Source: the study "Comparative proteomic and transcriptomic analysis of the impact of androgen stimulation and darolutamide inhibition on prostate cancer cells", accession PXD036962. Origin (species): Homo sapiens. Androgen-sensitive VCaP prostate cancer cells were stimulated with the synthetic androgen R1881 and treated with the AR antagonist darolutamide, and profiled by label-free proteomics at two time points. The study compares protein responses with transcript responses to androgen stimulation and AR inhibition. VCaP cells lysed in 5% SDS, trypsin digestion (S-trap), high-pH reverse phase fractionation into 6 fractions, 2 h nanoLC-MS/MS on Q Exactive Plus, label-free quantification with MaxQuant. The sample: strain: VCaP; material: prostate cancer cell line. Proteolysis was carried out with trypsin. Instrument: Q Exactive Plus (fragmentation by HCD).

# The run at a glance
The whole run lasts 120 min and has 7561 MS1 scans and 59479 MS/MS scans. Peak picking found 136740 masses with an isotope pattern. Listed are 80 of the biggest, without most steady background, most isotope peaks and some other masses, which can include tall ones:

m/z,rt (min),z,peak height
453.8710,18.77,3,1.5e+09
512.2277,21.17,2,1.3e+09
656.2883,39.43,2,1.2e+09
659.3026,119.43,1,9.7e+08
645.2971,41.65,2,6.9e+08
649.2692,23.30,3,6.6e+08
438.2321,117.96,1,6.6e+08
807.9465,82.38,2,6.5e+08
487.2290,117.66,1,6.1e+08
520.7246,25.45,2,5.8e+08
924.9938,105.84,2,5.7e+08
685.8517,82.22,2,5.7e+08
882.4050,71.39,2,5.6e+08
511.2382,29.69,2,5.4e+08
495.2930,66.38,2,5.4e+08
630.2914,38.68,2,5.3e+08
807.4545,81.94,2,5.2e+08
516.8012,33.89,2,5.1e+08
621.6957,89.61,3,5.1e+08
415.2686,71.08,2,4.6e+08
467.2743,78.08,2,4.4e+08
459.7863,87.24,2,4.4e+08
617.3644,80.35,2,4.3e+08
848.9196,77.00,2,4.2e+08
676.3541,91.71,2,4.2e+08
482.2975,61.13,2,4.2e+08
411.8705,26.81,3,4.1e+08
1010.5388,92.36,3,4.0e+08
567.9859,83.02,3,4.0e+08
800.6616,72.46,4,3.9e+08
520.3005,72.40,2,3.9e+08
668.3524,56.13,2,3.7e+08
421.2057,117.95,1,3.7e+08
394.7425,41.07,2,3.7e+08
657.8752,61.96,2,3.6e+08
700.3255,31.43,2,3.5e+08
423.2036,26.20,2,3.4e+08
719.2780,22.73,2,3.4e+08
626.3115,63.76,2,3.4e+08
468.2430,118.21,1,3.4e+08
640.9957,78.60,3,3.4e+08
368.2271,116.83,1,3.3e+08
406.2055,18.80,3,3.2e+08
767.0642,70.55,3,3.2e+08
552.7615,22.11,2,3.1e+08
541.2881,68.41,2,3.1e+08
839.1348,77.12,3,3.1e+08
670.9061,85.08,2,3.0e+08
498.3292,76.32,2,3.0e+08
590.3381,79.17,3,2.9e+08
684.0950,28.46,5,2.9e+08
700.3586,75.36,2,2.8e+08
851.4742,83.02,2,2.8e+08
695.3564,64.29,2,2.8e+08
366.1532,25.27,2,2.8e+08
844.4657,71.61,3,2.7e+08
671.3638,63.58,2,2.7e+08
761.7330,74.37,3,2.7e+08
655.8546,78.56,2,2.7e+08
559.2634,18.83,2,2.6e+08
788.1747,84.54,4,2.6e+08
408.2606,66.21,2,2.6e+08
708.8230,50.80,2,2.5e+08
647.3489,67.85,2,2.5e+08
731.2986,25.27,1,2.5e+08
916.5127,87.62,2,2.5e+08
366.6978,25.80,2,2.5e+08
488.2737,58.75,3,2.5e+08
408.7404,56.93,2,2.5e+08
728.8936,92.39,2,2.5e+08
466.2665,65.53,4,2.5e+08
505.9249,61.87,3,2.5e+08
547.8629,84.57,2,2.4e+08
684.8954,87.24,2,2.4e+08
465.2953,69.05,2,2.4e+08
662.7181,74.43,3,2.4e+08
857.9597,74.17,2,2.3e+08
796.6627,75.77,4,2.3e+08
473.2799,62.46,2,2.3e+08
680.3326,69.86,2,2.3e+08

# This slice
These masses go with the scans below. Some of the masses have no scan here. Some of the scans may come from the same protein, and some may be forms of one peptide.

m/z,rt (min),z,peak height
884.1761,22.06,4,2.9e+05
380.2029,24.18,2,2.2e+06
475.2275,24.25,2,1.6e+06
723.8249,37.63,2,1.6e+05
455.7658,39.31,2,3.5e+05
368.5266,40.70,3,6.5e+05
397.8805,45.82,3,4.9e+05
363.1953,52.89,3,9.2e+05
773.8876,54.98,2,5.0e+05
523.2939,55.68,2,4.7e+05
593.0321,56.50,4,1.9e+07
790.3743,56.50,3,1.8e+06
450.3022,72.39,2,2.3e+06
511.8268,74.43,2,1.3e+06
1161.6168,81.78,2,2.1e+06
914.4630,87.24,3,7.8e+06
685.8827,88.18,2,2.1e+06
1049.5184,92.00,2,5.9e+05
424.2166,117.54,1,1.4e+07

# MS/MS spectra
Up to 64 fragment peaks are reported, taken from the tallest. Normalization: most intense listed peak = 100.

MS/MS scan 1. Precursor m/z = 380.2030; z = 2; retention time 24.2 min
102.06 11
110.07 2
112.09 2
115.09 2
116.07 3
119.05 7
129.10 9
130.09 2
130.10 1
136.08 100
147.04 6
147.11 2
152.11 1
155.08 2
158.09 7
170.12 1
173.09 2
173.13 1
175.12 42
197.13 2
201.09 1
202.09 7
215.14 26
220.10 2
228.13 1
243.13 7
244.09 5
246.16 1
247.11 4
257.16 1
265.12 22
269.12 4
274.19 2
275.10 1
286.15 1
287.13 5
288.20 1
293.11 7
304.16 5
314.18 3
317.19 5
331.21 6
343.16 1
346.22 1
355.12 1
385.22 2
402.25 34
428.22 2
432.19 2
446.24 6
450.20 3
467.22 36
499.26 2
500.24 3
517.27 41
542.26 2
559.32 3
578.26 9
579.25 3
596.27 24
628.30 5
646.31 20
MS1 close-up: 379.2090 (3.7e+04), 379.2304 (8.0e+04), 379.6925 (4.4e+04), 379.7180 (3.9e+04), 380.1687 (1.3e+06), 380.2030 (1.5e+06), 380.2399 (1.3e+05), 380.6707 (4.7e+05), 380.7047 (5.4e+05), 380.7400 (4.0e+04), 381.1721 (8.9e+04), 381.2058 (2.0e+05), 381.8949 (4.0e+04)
Best candidate: LEDAGVR (99%)
Annotated peaks: 175.12 (y1+), 274.19 (y2+), 331.21 (y3+), 402.25 (y4+), 517.27 (y5+), 646.31 (y6+), 243.13 (b2+), 158.09 (y1-NH3+), 257.16 (y2-NH3+), 314.18 (y3-NH3+), 385.22 (y4-NH3+), 499.26 (y5-H2O+), 500.24 (y5-NH3+), 628.30 (y6-H2O+), 215.14 (a2+), 228.13 (internal AGV), 244.09 (internal DAG), 343.16 (internal DAGV), 102.06 (E immonium), 112.09 (R-NH3 immonium)

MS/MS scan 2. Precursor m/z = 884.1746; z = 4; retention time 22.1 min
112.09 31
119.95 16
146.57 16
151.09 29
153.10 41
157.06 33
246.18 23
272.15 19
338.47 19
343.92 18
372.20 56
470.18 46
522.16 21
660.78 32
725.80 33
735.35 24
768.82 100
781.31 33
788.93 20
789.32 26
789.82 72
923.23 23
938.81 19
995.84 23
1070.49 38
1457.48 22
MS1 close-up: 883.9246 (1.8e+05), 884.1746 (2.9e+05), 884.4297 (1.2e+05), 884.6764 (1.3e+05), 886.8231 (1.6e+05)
Best candidate: none found

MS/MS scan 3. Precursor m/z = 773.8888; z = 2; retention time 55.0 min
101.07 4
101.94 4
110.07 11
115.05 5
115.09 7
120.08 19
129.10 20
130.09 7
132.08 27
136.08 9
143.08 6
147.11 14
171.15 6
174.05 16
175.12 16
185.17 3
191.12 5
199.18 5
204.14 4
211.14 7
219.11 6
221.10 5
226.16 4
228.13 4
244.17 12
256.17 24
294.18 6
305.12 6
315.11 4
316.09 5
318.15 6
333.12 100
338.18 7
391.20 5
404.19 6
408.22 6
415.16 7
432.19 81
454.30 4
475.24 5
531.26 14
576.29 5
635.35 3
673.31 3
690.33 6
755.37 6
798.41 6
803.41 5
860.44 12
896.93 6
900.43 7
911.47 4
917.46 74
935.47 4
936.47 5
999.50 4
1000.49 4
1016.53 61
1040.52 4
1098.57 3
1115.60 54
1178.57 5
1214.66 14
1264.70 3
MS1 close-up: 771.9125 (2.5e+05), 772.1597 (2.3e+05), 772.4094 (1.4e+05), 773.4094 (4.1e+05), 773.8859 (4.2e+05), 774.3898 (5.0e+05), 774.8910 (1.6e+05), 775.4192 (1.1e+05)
Best candidate: NW(+31.99)VVVGGLNTHYR (90%)
Annotated peaks: 175.12 (y1+), 338.18 (y2+), 475.24 (y3+), 576.29 (y4+), 690.33 (y5+), 803.41 (y6+), 860.44 (y7+), 917.46 (y8+), 1016.53 (y9+), 1115.60 (y10+), 1214.66 (y11+), 333.12 (b2+), 432.19 (b3+), 531.26 (b4+), 673.31 (y5-NH3+), 900.43 (y8-NH3+), 999.50 (y9-NH3+), 1098.57 (y10-NH3+), 315.11 (b2-H2O+), 316.09 (b2-NH3+), 415.16 (b3-NH3+), 305.12 (a2+), 404.19 (a3+), 115.05 (internal GG), 228.13 (internal LN), 256.17 (internal VVG), 318.15 (internal W(+31.99)V), 110.07 (H immonium), 136.08 (Y immonium), 1000.49 (y9-NH3+ 13C)

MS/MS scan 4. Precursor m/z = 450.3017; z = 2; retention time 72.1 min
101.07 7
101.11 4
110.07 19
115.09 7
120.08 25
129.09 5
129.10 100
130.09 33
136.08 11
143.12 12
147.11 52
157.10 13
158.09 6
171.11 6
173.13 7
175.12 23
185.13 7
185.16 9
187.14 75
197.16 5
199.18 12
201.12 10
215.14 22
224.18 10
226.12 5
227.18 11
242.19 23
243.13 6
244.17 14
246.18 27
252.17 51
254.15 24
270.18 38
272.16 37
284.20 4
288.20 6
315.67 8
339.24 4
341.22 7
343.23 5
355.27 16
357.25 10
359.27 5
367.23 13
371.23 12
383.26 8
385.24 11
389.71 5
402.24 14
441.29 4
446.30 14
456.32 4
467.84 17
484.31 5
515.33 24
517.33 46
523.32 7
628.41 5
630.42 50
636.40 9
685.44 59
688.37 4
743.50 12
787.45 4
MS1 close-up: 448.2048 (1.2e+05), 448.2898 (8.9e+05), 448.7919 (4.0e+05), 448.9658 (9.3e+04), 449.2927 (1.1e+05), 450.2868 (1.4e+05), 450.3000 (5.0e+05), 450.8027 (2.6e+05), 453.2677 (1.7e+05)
Best candidate: (+27.99)-KLLASLVK (85%)
Annotated peaks: 147.11 (y1+), 246.18 (y2+), 359.27 (y3+), 446.30 (y4+), 517.33 (y5+), 630.42 (y6+), 743.50 (y7+), 157.10 (b1+), 270.18 (b2+), 383.26 (b3+), 130.09 (y1-NH3+), 215.14 (y4-NH3++), 252.17 (b2-H2O+), 523.32 (b5-H2O+), 636.40 (b6-H2O+), 129.10 (a1+), 242.19 (a2+), 355.27 (a3+), 441.29 (parent-H2O++), 173.13 (internal SL-CO), 185.13 (internal LA), 199.18 (internal LL-CO), 201.12 (internal SL), 227.18 (internal LL), 254.15 (internal LAS-H2O), 272.16 (internal LAS), 371.23 (internal ASLV), 385.24 (internal LLAS), 101.11 (K immonium)

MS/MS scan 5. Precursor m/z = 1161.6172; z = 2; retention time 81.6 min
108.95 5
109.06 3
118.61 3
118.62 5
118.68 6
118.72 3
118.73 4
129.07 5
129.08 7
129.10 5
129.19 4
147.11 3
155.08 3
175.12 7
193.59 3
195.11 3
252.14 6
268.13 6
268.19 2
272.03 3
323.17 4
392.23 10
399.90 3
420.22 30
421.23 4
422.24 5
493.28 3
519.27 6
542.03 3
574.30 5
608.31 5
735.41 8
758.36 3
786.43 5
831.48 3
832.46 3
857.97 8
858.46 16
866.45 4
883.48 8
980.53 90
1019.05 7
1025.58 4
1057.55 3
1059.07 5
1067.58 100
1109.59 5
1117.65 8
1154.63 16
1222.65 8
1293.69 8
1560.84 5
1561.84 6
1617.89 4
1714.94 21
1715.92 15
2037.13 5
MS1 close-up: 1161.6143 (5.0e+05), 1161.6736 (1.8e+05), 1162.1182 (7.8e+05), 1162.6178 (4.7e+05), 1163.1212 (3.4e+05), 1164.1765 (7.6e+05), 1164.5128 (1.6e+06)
Best candidate: TSPPGPAPGPGLALEPPPGLASWR (99%)
Annotated peaks: 175.12 (y1+), 519.27 (y4+), 786.43 (y7+), 883.48 (y8+), 980.53 (y9+), 1109.59 (y10+), 1222.65 (y11+), 1293.69 (y12+), 1560.84 (y15+), 1617.89 (y16+), 1714.94 (y17+), 857.97 (y17++), 2037.13 (y21+), 1019.05 (y21++), 1067.58 (y22++), 608.31 (b7+), 866.45 (y8-NH3+), 1059.07 (y22-NH3++), 268.13 (b3-H2O+), 155.08 (internal PG), 195.11 (internal PP), 252.14 (internal PPG), 323.17 (internal PGPA), 420.22 (internal PPGPA), 493.28 (internal PGPGLA), 1561.84 (y15+ 13C)

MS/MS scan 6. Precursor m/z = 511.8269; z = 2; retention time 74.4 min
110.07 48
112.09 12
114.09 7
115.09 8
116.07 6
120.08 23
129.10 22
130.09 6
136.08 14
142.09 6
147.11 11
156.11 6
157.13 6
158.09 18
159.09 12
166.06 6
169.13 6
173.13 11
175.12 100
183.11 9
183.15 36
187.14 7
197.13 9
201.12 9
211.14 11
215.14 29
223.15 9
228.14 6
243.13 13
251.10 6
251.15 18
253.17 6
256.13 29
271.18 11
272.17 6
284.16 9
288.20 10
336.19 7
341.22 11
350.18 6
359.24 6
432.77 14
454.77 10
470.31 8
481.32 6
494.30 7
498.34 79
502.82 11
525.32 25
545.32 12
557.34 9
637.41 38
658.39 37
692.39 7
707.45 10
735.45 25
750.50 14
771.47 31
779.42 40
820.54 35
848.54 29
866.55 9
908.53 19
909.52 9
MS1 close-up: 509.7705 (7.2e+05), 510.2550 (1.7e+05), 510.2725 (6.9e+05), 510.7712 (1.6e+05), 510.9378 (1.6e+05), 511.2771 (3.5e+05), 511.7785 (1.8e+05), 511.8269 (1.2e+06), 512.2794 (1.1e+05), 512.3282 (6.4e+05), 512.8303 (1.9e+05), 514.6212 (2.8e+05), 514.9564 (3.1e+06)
Best candidate: (+27.99)-LNIRPLLR (85%)
Annotated peaks: 175.12 (y1+), 288.20 (y2+), 498.34 (y4+), 142.09 (b1+), 256.13 (b2+), 525.32 (b4+), 735.45 (b6+), 848.54 (b7+), 158.09 (y1-NH3+), 271.18 (y2-NH3+), 481.32 (y4-NH3+), 637.41 (y5-NH3+), 750.50 (y6-NH3+), 432.77 (y7-NH3++), 114.09 (a1+), 228.14 (a2+), 341.22 (a3+), 707.45 (a6+), 820.54 (a7+), 502.82 (parent-H2O++), 183.15 (internal PL-CO), 211.14 (internal PL), 112.09 (R-NH3 immonium)

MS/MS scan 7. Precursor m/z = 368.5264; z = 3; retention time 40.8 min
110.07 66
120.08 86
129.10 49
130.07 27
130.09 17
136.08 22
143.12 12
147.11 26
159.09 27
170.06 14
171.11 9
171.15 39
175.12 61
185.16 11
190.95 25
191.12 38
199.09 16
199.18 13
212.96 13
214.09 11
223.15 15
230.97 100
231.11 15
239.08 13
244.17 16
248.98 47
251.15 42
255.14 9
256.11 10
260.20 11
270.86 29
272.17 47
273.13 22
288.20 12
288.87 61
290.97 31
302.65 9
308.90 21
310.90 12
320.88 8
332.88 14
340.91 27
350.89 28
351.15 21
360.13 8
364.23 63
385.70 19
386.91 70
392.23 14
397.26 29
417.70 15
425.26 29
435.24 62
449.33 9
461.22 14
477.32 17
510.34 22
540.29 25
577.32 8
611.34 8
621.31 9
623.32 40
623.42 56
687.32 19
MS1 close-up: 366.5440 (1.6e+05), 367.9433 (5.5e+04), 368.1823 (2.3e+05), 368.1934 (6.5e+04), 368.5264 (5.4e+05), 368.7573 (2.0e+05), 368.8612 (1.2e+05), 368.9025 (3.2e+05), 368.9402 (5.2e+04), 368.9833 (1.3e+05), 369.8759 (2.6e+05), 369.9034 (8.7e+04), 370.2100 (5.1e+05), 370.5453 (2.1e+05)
Best candidate: VVAFM(+15.99)DHIR (99%)
Annotated peaks: 175.12 (y1+), 288.20 (y2+), 425.26 (y3+), 540.29 (y4+), 687.32 (y5+), 417.70 (y6++), 623.32 (y5-CH4SO+), 385.70 (y6-CH4SO++), 171.15 (a2+), 110.07 (H immonium), 120.08 (F immonium)

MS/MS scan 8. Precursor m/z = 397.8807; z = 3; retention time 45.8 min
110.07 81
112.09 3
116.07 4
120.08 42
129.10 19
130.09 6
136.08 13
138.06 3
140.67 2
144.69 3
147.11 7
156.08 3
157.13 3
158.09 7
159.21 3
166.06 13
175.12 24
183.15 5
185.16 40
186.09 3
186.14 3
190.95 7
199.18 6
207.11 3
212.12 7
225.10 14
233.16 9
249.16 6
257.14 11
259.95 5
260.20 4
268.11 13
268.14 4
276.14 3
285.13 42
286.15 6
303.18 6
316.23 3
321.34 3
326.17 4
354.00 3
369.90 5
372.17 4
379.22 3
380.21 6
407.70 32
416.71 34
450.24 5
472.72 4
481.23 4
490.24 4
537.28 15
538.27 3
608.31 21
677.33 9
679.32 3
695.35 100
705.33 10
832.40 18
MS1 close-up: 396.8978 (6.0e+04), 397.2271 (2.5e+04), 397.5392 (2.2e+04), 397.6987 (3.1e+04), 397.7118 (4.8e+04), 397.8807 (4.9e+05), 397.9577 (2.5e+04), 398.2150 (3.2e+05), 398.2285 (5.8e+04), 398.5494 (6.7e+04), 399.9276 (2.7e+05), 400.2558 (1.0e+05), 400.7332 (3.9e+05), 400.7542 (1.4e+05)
Best candidate: VLFHSASFQR (99%)
Annotated peaks: 175.12 (y1+), 303.18 (y2+), 450.24 (y3+), 537.28 (y4+), 608.31 (y5+), 695.35 (y6+), 832.40 (y7+), 416.71 (y7++), 490.24 (y8++), 158.09 (y1-NH3+), 286.15 (y2-NH3+), 677.33 (y6-H2O+), 407.70 (y7-H2O++), 481.23 (y8-H2O++), 538.27 (y9-NH3++), 185.16 (a2+), 225.10 (internal HS), 257.14 (internal FH-CO), 276.14 (internal FQ), 285.13 (internal FH), 372.17 (internal FHS), 110.07 (H immonium), 112.09 (R-NH3 immonium), 120.08 (F immonium)

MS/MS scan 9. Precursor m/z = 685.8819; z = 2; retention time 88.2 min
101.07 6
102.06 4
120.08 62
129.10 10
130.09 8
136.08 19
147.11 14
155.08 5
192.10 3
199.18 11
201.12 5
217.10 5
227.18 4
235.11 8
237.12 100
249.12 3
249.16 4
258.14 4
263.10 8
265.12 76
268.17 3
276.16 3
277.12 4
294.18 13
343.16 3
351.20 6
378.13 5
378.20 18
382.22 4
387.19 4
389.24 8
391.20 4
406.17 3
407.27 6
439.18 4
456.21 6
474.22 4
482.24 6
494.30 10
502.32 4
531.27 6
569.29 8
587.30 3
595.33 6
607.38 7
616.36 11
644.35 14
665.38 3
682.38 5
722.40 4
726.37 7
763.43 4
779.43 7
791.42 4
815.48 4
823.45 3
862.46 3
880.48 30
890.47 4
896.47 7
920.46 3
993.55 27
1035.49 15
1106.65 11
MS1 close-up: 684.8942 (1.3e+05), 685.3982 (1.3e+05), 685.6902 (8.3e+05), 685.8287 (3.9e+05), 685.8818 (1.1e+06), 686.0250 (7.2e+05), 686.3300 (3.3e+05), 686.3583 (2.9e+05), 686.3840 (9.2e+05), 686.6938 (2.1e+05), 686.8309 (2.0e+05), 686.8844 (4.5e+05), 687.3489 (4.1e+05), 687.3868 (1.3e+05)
Best candidate: TYLLGTDLSIFK (99%)
Annotated peaks: 147.11 (y1+), 294.18 (y2+), 407.27 (y3+), 494.30 (y4+), 607.38 (y5+), 722.40 (y6+), 823.45 (y7+), 880.48 (y8+), 1106.65 (y10+), 265.12 (b2+), 378.20 (b3+), 129.10 (y1-H2O+), 130.09 (y1-NH3+), 862.46 (y8-H2O+), 237.12 (a2+), 199.18 (internal LL-CO), 201.12 (internal LS), 227.18 (internal LL), 387.19 (internal LGTD), 120.08 (F immonium), 136.08 (Y immonium)
Probable co-eluting peptide: YRGPGIFEDLQNYILEK (3+, m/z 685.69): 276.16 (y2+), 389.24 (y3+), 502.32 (y4+), 531.27 (b5+), 644.35 (b6+), 665.38 (y5+), 779.43 (y6+), 791.42 (b7+), 920.46 (b8+), 1035.49 (b9+)

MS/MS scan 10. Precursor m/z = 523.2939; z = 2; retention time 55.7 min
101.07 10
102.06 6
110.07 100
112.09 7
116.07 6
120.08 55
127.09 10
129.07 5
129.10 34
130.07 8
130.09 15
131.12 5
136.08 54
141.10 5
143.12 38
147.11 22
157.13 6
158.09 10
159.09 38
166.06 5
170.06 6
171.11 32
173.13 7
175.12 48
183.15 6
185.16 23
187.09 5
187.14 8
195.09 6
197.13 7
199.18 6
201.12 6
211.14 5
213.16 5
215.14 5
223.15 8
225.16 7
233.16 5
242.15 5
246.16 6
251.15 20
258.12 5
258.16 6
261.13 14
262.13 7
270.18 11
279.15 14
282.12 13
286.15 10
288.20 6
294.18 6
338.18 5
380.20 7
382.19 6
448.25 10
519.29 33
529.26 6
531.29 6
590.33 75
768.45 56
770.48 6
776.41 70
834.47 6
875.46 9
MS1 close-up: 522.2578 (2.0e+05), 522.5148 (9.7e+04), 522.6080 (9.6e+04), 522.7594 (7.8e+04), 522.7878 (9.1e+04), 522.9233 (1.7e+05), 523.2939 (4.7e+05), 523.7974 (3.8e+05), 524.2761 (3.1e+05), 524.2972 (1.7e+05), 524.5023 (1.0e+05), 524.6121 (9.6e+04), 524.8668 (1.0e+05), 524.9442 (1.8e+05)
Best candidate: GLVWAATTAR (99%)
Annotated peaks: 175.12 (y1+), 246.16 (y2+), 448.25 (y4+), 519.29 (y5+), 590.33 (y6+), 776.41 (y7+), 171.11 (b2+), 270.18 (b3+), 158.09 (y1-NH3+), 380.20 (y7-NH3++), 143.12 (a2+), 112.09 (R-NH3 immonium), 159.09 (W immonium)

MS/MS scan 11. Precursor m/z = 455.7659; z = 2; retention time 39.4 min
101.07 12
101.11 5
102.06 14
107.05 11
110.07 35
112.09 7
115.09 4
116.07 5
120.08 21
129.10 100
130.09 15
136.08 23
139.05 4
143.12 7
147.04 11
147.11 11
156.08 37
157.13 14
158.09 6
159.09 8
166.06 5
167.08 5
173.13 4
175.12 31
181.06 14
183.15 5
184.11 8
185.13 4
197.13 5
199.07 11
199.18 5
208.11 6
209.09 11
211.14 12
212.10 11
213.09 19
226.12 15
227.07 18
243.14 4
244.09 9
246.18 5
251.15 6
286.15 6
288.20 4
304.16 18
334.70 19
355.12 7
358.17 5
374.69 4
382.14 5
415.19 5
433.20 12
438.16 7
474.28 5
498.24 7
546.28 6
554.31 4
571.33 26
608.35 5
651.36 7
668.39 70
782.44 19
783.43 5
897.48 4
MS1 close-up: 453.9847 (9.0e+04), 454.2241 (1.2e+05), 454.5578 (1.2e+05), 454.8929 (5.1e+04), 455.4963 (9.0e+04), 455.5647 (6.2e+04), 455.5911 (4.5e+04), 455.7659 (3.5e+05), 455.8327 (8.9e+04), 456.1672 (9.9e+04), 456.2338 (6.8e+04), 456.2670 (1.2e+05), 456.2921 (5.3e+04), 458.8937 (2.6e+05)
Best candidate: KNPPWIR (99%)
Annotated peaks: 175.12 (y1+), 288.20 (y2+), 474.28 (y3+), 571.33 (y4+), 668.39 (y5+), 334.70 (y5++), 782.44 (y6+), 243.14 (b2+), 158.09 (y1-NH3+), 554.31 (y4-NH3+), 651.36 (y5-NH3+), 226.12 (b2-NH3+), 101.11 (a1+), 112.09 (R-NH3 immonium), 159.09 (W immonium)

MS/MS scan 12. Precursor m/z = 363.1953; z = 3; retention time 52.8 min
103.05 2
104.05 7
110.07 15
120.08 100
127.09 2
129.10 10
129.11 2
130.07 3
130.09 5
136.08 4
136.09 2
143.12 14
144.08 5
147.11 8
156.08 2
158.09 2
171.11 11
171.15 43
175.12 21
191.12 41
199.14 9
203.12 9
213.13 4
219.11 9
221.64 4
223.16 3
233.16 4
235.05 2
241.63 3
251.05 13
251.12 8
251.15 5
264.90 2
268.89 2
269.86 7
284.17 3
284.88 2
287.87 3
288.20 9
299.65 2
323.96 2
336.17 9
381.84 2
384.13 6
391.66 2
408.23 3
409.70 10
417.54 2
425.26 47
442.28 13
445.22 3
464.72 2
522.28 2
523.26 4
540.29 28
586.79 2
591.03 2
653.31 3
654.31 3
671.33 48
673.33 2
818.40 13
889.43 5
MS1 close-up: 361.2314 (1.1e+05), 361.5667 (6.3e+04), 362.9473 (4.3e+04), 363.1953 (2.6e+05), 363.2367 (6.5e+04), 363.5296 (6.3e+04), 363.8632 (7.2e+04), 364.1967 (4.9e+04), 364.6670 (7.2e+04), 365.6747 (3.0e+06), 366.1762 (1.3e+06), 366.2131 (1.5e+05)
Relative to scan 7, the neutral mass is about 15.99 Da lighter. The peaks in common include scan 7's y1+, y2+, y3+ and y4+. Moved by the same mass, divided by the ion's charge: scan 7's y5+ to 671.33, y6++ to 409.70.
Best candidate: VVAFMDHIR (99%)
Annotated peaks: 175.12 (y1+), 288.20 (y2+), 425.26 (y3+), 213.13 (y3++), 540.29 (y4+), 671.33 (y5+), 336.17 (y5++), 818.40 (y6+), 409.70 (y6++), 889.43 (y7+), 445.22 (y7++), 199.14 (b2+), 158.09 (y1-NH3+), 408.23 (y3-NH3+), 522.28 (y4-H2O+), 523.26 (y4-NH3+), 653.31 (y5-H2O+), 654.31 (y5-NH3+), 171.15 (a2+), 143.12 (internal VA-CO), 171.11 (internal VA), 191.12 (internal AF-CO), 219.11 (internal AF), 223.16 (internal HI-CO), 251.15 (internal HI), 384.13 (internal MDH), 104.05 (M immonium), 110.07 (H immonium), 120.08 (F immonium)

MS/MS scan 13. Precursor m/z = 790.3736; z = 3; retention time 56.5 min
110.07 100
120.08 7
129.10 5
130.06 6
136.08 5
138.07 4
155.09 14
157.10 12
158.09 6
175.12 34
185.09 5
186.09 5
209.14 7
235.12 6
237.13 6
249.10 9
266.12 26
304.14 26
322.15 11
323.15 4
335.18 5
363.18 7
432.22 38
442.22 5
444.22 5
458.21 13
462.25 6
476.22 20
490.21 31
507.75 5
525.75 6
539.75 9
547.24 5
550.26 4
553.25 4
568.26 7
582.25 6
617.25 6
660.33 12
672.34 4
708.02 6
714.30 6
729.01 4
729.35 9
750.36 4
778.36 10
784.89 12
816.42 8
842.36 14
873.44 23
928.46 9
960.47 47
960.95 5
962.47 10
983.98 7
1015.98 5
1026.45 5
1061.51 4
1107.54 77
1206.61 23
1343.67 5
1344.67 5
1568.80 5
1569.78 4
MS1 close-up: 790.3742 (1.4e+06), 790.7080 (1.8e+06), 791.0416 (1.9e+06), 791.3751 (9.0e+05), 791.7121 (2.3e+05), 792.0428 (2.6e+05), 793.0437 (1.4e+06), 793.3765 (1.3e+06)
Best candidate: SPHQGFM(+15.99)PGAHVFSGGVLDAADR (99%)
Annotated peaks: 175.12 (y1+), 432.22 (y4+), 547.24 (y5+), 660.33 (y6+), 816.42 (y8+), 873.44 (y9+), 960.47 (y10+), 1107.54 (y11+), 1206.61 (y12+), 1343.67 (y13+), 672.34 (y13++), 784.89 (y16++), 729.01 (y21+++), 185.09 (b2+), 322.15 (b3+), 1026.45 (b10+), 582.25 (b11++), 158.09 (y1-NH3+), 1015.98 (y20-NH3++), 304.14 (b3-H2O+), 960.95 (b19-NH3++), 157.10 (a2+), 186.09 (internal QG), 209.14 (internal HV-CO), 235.12 (internal PH), 237.13 (internal HV), 266.12 (internal HQ), 323.15 (internal HQG), 363.18 (internal PHQ), 462.25 (internal PGAHV), 714.30 (internal PHQGFM(+15.99)), 110.07 (H immonium), 120.08 (F immonium), 729.35 (y21+++ 13C), 1344.67 (y13+ 13C)

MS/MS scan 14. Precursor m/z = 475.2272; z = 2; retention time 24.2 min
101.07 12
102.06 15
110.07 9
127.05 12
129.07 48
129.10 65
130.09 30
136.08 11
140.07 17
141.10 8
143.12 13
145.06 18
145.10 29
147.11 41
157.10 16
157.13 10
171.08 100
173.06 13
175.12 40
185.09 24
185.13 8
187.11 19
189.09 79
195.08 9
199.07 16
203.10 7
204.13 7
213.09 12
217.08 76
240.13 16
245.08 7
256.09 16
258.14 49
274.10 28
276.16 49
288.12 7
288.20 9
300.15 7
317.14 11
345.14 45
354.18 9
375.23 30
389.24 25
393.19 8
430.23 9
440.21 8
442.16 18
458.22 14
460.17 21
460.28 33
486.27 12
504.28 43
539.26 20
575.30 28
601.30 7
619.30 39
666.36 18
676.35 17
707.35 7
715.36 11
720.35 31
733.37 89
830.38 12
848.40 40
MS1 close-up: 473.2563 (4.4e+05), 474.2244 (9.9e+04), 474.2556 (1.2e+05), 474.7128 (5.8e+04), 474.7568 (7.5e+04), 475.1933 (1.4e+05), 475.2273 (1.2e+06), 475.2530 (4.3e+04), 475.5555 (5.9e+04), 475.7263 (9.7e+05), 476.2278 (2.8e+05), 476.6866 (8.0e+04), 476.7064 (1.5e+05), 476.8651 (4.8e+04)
Best candidate: TDGTDAIEK (99%)
Annotated peaks: 147.11 (y1+), 276.16 (y2+), 389.24 (y3+), 460.28 (y4+), 575.30 (y5+), 676.35 (y6+), 733.37 (y7+), 848.40 (y8+), 217.08 (b2+), 274.10 (b3+), 129.10 (y1-H2O+), 130.09 (y1-NH3+), 258.14 (y2-H2O+), 715.36 (y7-H2O+), 830.38 (y8-H2O+), 199.07 (b2-H2O+), 256.09 (b3-H2O+), 189.09 (a2+), 145.06 (internal DG-CO), 157.13 (internal AI-CO), 173.06 (internal DG), 185.13 (internal AI), 288.12 (internal TDA), 300.15 (internal DAI), 345.14 (internal GTDA), 102.06 (E immonium)

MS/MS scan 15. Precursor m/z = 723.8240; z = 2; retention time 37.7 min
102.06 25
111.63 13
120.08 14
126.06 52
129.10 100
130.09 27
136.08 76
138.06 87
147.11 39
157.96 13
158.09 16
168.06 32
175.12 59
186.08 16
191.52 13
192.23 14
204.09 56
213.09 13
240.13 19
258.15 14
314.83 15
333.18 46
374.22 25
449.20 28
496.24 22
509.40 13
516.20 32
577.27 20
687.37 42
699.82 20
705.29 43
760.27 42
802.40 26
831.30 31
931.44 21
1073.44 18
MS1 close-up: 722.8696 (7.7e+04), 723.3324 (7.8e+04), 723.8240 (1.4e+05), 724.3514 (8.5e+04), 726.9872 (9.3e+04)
Best candidate: (+27.99)-SREDEDALEQAR (70%) / S(+27.99)REDEDALEQAR (5%)
Localization is not certain.
Annotated peaks under the best match: 175.12 (y1+), 374.22 (y3+), 687.37 (y6+), 802.40 (y7+), 931.44 (y8+), 516.20 (b4+), 760.27 (b6+), 831.30 (b7+), 1073.44 (b9+), 158.09 (y1-NH3+), 102.06 (E immonium)

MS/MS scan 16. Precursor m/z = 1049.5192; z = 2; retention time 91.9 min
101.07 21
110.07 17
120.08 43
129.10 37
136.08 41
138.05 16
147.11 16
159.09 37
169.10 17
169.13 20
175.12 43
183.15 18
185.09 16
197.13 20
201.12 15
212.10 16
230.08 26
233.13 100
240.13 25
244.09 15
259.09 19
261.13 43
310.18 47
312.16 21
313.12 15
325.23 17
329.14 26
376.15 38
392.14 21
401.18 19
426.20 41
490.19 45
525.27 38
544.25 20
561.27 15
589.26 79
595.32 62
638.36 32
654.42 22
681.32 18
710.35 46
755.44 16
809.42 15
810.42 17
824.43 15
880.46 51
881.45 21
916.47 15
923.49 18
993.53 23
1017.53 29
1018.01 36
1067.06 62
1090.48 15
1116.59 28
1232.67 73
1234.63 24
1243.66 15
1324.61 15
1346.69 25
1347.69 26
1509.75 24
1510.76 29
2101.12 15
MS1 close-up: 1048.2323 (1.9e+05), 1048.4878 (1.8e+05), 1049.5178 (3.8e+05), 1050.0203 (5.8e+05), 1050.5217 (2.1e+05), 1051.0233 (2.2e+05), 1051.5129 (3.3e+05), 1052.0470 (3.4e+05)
Best candidate: M(+15.99)IDNVYNPAAIAVDWVYK (99%)
Annotated peaks: 147.11 (y1+), 310.18 (y2+), 595.32 (y4+), 710.35 (y5+), 809.42 (y6+), 880.46 (y7+), 993.53 (y8+), 1232.67 (y11+), 1346.69 (y12+), 1509.75 (y13+), 261.13 (b2+), 376.15 (b3+), 490.19 (b4+), 589.26 (b5+), 129.10 (y1-H2O+), 197.13 (b2-CH4SO+), 312.16 (b3-CH4SO+), 426.20 (b4-CH4SO+), 525.27 (b5-CH4SO+), 233.13 (a2+), 169.10 (internal PA), 212.10 (internal NP), 230.08 (internal DN), 240.13 (internal PAA), 329.14 (internal DNV), 401.18 (internal VDW), 136.08 (Y immonium), 159.09 (W immonium), 1510.76 (y13+ 13C)

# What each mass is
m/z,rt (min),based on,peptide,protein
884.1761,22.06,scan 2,not assigned,-
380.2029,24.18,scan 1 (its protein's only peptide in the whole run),LEDAGVR,RNH1 (rests on one peptide)
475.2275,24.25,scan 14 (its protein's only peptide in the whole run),TDGTDAIEK,KCTD18 (rests on one peptide)
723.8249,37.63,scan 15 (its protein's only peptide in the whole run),(+27.99)-SREDEDALEQAR (uncertain),"BRD4, if the peptide is right (rests on one peptide)"
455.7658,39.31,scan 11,KNPPWIR,MRPL24
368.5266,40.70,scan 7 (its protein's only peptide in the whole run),VVAFM(+15.99)DHIR,NR2F2 (or a close relative) (rests on one peptide)
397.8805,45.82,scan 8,VLFHSASFQR,SBF2
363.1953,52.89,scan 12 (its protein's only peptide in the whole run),VVAFMDHIR,NR2F2 (or a close relative) (rests on one peptide)
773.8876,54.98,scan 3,NW(+31.99)VVVGGLNTHYR,MRPL24
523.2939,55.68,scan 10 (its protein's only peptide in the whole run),GLVWAATTAR,SLC26A11 (rests on one peptide)
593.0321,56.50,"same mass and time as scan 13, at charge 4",SPHQGFM(+15.99)PGAHVFSGGVLDAADR,NUDT19
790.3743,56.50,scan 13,SPHQGFM(+15.99)PGAHVFSGGVLDAADR,NUDT19
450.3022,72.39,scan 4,(+27.99)-KLLASLVK,TRIM28
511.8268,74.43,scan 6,(+27.99)-LNIRPLLR,EFTUD2
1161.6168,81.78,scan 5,TSPPGPAPGPGLALEPPPGLASWR,NUDT19
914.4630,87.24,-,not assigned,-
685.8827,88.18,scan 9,TYLLGTDLSIFK,VPS50
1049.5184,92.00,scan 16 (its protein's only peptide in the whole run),M(+15.99)IDNVYNPAAIAVDWVYK,VLDLR (rests on one peptide)
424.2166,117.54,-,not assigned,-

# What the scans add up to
- Scans 3 and 11: 2 peptides of Large ribosomal subunit protein uL24m (MRPL24, Q96A35). These scans cover residues 34-40 and 84-96 of its 216 residues.
- Scans 5 and 13: 2 peptides of Acyl-coenzyme A diphosphatase NUDT19 (NUDT19, A8MXV4). These scans cover residues 50-72 and 145-168 of its 375 residues.